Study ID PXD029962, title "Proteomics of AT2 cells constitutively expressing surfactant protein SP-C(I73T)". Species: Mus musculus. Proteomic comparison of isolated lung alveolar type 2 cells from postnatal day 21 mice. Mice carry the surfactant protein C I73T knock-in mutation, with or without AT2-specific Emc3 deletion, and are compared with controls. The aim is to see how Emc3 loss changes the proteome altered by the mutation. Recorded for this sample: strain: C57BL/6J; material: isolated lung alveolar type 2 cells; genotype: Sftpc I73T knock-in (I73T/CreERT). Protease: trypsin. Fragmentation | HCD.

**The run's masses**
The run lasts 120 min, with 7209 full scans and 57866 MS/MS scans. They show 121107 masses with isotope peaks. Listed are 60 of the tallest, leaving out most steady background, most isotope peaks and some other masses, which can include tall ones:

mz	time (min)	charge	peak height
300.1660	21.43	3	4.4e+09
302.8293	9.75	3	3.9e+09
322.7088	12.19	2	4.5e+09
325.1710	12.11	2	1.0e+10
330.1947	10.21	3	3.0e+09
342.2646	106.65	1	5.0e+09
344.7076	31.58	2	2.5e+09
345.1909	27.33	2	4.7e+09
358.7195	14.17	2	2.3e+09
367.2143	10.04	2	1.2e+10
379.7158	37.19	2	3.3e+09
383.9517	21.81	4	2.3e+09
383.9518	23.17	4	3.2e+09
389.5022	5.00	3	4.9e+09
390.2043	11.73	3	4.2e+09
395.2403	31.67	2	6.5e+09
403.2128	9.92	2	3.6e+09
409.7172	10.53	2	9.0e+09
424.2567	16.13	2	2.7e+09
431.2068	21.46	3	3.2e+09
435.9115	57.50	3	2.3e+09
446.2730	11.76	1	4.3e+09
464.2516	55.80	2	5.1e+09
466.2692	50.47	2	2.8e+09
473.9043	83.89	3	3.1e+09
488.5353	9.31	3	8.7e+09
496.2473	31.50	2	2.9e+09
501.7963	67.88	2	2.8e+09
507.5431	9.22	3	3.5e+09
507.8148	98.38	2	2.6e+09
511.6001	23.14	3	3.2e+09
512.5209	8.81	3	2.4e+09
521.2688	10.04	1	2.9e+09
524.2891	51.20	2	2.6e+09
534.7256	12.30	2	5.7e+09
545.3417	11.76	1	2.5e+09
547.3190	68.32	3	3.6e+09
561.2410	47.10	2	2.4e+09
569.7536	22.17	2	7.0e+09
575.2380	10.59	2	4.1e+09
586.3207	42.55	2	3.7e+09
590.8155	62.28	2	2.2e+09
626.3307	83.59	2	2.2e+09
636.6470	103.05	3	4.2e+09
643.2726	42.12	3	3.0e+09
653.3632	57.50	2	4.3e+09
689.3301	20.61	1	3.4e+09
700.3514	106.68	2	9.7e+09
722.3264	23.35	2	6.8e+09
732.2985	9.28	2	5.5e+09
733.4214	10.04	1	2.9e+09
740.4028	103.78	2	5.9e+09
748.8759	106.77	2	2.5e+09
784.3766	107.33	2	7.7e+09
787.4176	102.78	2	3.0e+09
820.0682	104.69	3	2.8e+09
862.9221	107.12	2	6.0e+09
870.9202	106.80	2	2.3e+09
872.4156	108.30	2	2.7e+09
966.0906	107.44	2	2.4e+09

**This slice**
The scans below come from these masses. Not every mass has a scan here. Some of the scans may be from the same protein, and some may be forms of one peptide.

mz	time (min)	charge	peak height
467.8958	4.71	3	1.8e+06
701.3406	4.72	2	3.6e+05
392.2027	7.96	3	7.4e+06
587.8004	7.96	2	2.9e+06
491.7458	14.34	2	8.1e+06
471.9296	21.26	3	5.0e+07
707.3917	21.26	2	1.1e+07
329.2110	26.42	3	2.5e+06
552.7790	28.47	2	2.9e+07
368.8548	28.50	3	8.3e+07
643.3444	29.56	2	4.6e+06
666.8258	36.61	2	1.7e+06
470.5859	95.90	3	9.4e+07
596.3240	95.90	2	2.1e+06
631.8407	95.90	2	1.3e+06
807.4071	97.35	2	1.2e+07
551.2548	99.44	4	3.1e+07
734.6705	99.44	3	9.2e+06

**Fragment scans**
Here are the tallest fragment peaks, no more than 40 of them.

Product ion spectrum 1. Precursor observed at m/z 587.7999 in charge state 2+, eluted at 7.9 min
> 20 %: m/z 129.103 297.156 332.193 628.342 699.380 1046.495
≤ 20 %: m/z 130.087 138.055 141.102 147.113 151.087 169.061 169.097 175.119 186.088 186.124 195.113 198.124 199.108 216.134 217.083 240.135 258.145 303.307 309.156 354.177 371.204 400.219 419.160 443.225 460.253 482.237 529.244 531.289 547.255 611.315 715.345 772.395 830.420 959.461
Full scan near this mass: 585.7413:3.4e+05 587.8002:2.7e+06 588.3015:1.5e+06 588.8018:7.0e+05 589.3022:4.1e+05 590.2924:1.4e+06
Sequence: KSEMAPAQGQK
P(correct): 0.99
From: Ribosome-binding protein 1 (Rrbp1, Q99PL5)
Assigned peaks: 129.103 y1-H2O, 130.087 y1-NH3, 141.102 int. AP-CO, 147.113 y1, 169.097 int. AP, 186.088 int. QG, 198.124 b2-H2O, 199.108 b2-NH3, 216.134 b2, 217.083 int. SE, 240.135 int. APA, 258.145 y2-NH3, 297.156 int. PAQ, 332.193 y3, 354.177 int. PAQG, 419.160 int. SEMA, 443.225 y4-NH3, 460.253 y4, 482.237 int. PAQGQ, 529.244 b5-H2O, 531.289 y5, 547.255 b5, 611.315 y6-NH3, 628.342 y6, 699.380 y7, 715.345 b7, 830.420 y8, 959.461 y9, 1046.495 y10

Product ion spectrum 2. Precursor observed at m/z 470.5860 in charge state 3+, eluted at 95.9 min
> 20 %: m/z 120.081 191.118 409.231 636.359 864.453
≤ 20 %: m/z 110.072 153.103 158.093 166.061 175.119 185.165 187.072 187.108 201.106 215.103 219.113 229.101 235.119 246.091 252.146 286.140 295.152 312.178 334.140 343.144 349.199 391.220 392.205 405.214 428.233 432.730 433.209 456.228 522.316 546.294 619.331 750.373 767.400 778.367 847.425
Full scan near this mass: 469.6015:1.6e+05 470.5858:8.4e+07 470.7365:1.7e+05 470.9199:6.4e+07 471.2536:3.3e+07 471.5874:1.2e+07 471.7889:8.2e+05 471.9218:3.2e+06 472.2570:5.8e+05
Sequence: FADVIPMNLPHR
P(correct): 0.99
From: Cytochrome P450 2F2 (Cyp2f2, P33267)
Assigned peaks: 110.072 imm. H, 120.081 imm. F, 158.093 y1-NH3, 175.119 y1, 187.072 int. AD, 187.108 int. DV-CO, 191.118 a2, 201.106 int. PM-CO, 215.103 int. DV, 219.113 b2, 229.101 int. PM, 235.119 int. PH, 246.091 int. MN, 286.140 int. ADV, 295.152 y2-NH3, 312.178 y2, 334.140 b3, 343.144 int. PMN, 391.220 y3-H2O, 392.205 y3-NH3, 405.214 a4, 409.231 y3, 432.730 y7++, 433.209 b4, 456.228 int. IPMN, 522.316 y4, 546.294 b5, 619.331 y5-NH3, 636.359 y5, 750.373 y6-NH3, 767.400 y6, 847.425 y7-NH3, 864.453 y7

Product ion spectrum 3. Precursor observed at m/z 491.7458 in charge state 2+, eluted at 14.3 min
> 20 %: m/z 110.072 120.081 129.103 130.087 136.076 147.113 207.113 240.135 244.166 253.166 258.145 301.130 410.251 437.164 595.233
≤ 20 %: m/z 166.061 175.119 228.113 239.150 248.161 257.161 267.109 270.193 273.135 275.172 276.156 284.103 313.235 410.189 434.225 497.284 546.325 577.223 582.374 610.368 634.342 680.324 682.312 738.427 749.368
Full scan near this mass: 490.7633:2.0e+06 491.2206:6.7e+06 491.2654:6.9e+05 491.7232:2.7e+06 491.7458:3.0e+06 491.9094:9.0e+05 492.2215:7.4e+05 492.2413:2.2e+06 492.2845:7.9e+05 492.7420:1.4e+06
Sequence: C[Pyro-carbamidomethyl]HLNSIQK
P(correct): 0.35
From: Protein mono-ADP-ribosyltransferase PARP4 (Parp4, E9PYK3), if the peptide is right
Assigned peaks: 110.072 imm. H, 129.103 y1-H2O, 130.087 y1-NH3, 147.113 y1, 257.161 y2-H2O, 258.145 y2-NH3, 275.172 y2, 577.223 b5-H2O, 595.233 b5

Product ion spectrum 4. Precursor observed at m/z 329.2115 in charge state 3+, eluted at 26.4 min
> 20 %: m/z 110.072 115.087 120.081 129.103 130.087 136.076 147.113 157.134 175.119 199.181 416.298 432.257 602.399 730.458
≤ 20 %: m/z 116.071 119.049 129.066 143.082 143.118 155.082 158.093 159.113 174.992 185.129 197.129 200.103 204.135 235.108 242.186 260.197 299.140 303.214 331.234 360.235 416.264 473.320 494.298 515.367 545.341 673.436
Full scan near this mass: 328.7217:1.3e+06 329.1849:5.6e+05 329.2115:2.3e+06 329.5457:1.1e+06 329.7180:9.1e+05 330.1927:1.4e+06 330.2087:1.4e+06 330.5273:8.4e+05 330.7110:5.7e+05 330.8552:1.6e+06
Sequence: LAAGASVLKR
P(correct): 0.99
From: SH3 domain-binding protein 1 (Sh3bp1, P55194)
Assigned peaks: 157.134 a2, 158.093 y1-NH3, 175.119 y1, 185.129 b2, 200.103 int. AAG, 303.214 y2, 416.298 y3, 515.367 y4, 602.399 y5, 673.436 y6, 730.458 y7

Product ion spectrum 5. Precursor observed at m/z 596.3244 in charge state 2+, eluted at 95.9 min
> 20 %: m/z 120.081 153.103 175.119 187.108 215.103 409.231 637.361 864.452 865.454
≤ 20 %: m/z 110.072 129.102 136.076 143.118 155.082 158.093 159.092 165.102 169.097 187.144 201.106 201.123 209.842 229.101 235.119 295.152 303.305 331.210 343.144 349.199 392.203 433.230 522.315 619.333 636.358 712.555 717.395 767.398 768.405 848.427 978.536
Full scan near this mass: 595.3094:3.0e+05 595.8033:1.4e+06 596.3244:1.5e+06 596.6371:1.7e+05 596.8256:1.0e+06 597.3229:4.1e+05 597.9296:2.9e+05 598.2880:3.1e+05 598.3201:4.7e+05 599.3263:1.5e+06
Compared with scan 2, this peptide measures about 218.10 Da lighter. The two peak together, so the shorter may have broken off the longer in the ion source. Recurring here: that scan's y1, y3, y4, y5, y6 and y7. Shifted by that mass: scan 2's b4 to 215.103 (b2 here).
Sequence: DVIPMNLPHR
P(correct): 0.90
From: Cytochrome P450 2F2 (Cyp2f2, P33267)
Assigned peaks: 110.072 imm. H, 158.093 y1-NH3, 175.119 y1, 187.108 a2, 201.106 int. PM-CO, 215.103 b2, 229.101 int. PM, 235.119 int. PH, 295.152 y2-NH3, 343.144 int. PMN, 392.203 y3-NH3, 409.231 y3, 522.315 y4, 619.333 y5-NH3, 636.358 y5, 767.398 y6, 864.452 y7

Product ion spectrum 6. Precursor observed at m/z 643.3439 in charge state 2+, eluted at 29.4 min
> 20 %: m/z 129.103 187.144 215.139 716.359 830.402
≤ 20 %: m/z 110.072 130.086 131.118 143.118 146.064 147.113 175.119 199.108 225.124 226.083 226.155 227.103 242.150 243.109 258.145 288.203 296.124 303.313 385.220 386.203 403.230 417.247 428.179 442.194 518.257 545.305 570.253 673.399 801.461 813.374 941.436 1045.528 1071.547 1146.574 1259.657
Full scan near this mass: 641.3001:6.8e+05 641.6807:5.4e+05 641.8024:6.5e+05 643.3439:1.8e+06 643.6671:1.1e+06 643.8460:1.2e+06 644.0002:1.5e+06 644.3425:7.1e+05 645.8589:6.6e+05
Sequence: TIIQNPTDQQK
P(correct): 0.99
From: Proliferation-associated protein 2G4 (Pa2g4, P50580)
Assigned peaks: 129.103 y1-H2O, 130.086 y1-NH3, 147.113 y1, 187.144 a2, 199.108 int. PT, 215.139 b2, 242.150 int. IQ, 243.109 int. QN, 258.145 y2-NH3, 385.220 y3-H2O, 386.203 y3-NH3, 403.230 y3, 428.179 int. NPTD, 442.194 int. PTDQ, 518.257 y4, 570.253 int. PTDQQ, 716.359 y6, 813.374 y7-NH3, 830.402 y7, 941.436 y8-NH3, 1071.547 y9

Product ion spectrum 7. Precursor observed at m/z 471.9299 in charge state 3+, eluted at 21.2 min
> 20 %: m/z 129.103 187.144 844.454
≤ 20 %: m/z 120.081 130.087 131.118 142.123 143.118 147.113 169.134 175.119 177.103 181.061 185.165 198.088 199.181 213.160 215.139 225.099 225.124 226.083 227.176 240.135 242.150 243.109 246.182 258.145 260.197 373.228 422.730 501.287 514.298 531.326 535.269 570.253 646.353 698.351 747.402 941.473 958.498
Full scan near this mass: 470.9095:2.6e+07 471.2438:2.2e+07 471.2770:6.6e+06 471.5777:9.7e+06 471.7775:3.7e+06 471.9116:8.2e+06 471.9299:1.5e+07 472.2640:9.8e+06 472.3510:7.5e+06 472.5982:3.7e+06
Against scan 6, the neutral mass is about 128.09 Da heavier. Shared peaks include that scan's b2 and y1. Shifted by that mass: that scan's y3 to 531.326 (y4 here), y4 to 646.353 (y5 here), y6 to 844.454 (y7 here), y7 to 958.498 (y8 here).
Sequence: TIIQNPTDQQKK
P(correct): 0.99
From: Proliferation-associated protein 2G4 (Pa2g4, P50580)
Assigned peaks: 129.103 y1-H2O, 130.087 y1-NH3, 147.113 y1, 187.144 a2, 199.181 int. II-CO, 215.139 b2, 227.176 int. II, 242.150 int. IQ, 243.109 int. QN, 422.730 y7++, 514.298 y4-NH3, 531.326 y4, 535.269 y9-NH3++, 570.253 int. PTDQQ, 646.353 y5, 698.351 int. PTDQQK, 747.402 y6, 844.454 y7, 941.473 y8-NH3, 958.498 y8

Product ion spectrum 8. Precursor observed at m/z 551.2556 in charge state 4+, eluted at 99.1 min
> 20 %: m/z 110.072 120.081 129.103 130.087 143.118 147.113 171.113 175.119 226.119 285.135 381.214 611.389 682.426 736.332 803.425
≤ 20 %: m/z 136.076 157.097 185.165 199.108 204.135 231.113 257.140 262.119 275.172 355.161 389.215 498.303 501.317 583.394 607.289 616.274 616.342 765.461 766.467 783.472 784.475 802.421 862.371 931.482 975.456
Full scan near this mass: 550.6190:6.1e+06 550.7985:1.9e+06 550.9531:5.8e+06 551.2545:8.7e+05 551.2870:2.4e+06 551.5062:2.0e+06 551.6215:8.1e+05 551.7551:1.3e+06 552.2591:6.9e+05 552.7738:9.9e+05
Sequence: TPQEFNPEHFLDDNHSFK
P(correct): 0.90
From: Cytochrome P450 2F2 (Cyp2f2, P33267)
Assigned peaks: 110.072 imm. H, 120.081 imm. F, 129.103 y1-H2O, 130.087 y1-NH3, 147.113 y1, 171.113 a2, 199.108 b2, 355.161 int. PQE, 381.214 y3, 616.274 int. PQEFN, 862.371 y7, 975.456 y8

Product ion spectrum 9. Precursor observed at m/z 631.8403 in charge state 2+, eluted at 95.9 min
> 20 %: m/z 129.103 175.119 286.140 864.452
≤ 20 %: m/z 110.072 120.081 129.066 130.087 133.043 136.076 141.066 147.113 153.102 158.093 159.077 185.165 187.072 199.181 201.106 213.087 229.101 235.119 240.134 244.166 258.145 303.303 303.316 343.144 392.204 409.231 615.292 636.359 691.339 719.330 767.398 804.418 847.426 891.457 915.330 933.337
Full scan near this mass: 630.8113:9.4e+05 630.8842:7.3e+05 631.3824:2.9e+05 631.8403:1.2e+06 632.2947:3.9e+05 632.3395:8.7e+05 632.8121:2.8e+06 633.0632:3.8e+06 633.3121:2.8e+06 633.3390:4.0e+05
Compared with scan 5, the neutral mass is about 71.03 Da heavier. The two peak together, so the shorter may have broken off the longer in the ion source. Recurring here: that scan's y1, y3, y5, y6 and y7. Moved by the same mass: that scan's b2 to 286.140 (b3 here).
Sequence: ADVIPMNLPHR
P(correct): 0.99
From: Cytochrome P450 2F2 (Cyp2f2, P33267)
Assigned peaks: 110.072 imm. H, 158.093 y1-NH3, 159.077 a2, 175.119 y1, 187.072 b2, 201.106 int. PM-CO, 229.101 int. PM, 235.119 int. PH, 258.145 a3, 286.140 b3, 343.144 int. PMN, 392.204 y3-NH3, 409.231 y3, 636.359 y5, 767.398 y6, 847.426 y7-NH3, 864.452 y7

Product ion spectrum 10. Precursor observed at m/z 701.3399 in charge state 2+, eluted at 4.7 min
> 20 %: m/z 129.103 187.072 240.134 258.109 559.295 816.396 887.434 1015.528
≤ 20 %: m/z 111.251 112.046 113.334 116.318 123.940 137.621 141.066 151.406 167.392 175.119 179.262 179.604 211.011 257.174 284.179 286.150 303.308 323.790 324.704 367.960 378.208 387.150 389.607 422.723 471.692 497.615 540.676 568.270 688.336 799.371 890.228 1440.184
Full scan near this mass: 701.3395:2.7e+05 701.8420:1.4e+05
Sequence: ADAEKAQEQQQR
P(correct): 0.99
From: Ribosome-binding protein 1 (Rrbp1, Q99PL5)
Assigned peaks: 175.119 y1, 187.072 b2, 258.109 b3, 286.150 y2-NH3, 387.150 b4, 559.295 y4, 568.270 b6-H2O, 688.336 y5, 799.371 y6-NH3, 816.396 y6, 887.434 y7, 1015.528 y8

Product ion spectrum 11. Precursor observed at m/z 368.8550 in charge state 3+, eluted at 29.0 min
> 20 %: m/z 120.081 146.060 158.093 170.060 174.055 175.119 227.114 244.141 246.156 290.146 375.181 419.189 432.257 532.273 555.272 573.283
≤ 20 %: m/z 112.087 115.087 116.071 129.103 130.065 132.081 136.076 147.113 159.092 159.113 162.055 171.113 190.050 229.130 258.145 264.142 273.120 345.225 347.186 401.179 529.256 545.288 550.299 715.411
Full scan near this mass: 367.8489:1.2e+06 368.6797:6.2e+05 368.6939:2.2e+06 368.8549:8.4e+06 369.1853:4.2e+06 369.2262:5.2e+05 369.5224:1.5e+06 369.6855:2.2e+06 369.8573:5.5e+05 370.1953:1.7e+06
Sequence: SRMPTLEDR
P(correct): 0.99
From: Cytochrome P450 2F2 (Cyp2f2, P33267)
Assigned peaks: 112.087 imm. R-NH3, 158.093 y1-NH3, 175.119 y1, 227.114 b2-NH3, 244.141 b2, 273.120 y2-NH3, 290.146 y2, 347.186 a3, 375.181 b3, 401.179 y3-H2O, 419.189 y3, 532.273 y4, 545.288 a5, 555.272 b5-H2O, 573.283 b5

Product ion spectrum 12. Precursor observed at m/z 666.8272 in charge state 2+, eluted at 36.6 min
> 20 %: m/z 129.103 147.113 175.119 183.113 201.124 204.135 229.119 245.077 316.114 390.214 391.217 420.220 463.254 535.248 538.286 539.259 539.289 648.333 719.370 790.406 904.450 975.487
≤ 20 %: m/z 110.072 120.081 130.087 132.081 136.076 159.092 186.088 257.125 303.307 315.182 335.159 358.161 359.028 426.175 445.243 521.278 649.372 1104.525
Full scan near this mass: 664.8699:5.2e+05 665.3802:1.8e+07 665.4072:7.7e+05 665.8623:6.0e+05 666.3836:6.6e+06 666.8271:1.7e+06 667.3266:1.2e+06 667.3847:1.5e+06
Sequence: LDEANAALDSASR
P(correct): 0.99
From: Thyroid hormone receptor interactor 11 (Trip11, B2RY51)
Assigned peaks: 175.119 y1, 201.124 a2, 229.119 b2, 257.125 int. ANA, 315.182 y3-H2O, 316.114 int. DEA, 358.161 b3, 420.220 y4, 535.248 y5, 648.333 y6, 719.370 y7, 790.406 y8, 904.450 y9, 975.487 y10, 1104.525 y11

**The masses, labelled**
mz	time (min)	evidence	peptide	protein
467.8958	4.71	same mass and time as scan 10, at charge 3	ADAEKAQEQQQR	Rrbp1
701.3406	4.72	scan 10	ADAEKAQEQQQR	Rrbp1
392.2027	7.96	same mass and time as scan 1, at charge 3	KSEMAPAQGQK	Rrbp1
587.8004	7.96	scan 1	KSEMAPAQGQK	Rrbp1
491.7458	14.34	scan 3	C[Pyro-carbamidomethyl]HLNSIQK (only a guess)	Parp4, if the peptide is right
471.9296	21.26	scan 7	TIIQNPTDQQKK	Pa2g4
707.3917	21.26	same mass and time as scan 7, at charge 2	TIIQNPTDQQKK	Pa2g4
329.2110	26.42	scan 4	LAAGASVLKR	Sh3bp1
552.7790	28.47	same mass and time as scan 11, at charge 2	SRMPTLEDR	Cyp2f2
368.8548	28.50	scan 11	SRMPTLEDR	Cyp2f2
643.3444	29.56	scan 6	TIIQNPTDQQK	Pa2g4
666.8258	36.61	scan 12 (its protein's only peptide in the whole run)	LDEANAALDSASR	Trip11 (rests on one peptide)
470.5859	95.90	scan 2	FADVIPMNLPHR	Cyp2f2
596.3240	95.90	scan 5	DVIPMNLPHR	Cyp2f2
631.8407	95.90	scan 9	ADVIPMNLPHR	Cyp2f2
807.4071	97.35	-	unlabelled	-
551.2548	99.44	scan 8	TPQEFNPEHFLDDNHSFK	Cyp2f2
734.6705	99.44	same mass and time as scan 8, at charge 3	TPQEFNPEHFLDDNHSFK	Cyp2f2

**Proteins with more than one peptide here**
- Scans 1 and 10: 2 peptides of Ribosome-binding protein 1 (Rrbp1, Q99PL5). These scans cover residues 802-812 and 1106-1117 of its 1605 residues.
- Scans 2, 5, 8, 9 and 11: 5 peptides of Cytochrome P450 2F2 (Cyp2f2, P33267). These scans cover residues 335-343, 359-370 and 404-421 of its 491 residues.
- Scans 6 and 7: 2 peptides of Proliferation-associated protein 2G4 (Pa2g4, P50580). These scans cover residues 200-211 of its 394 residues.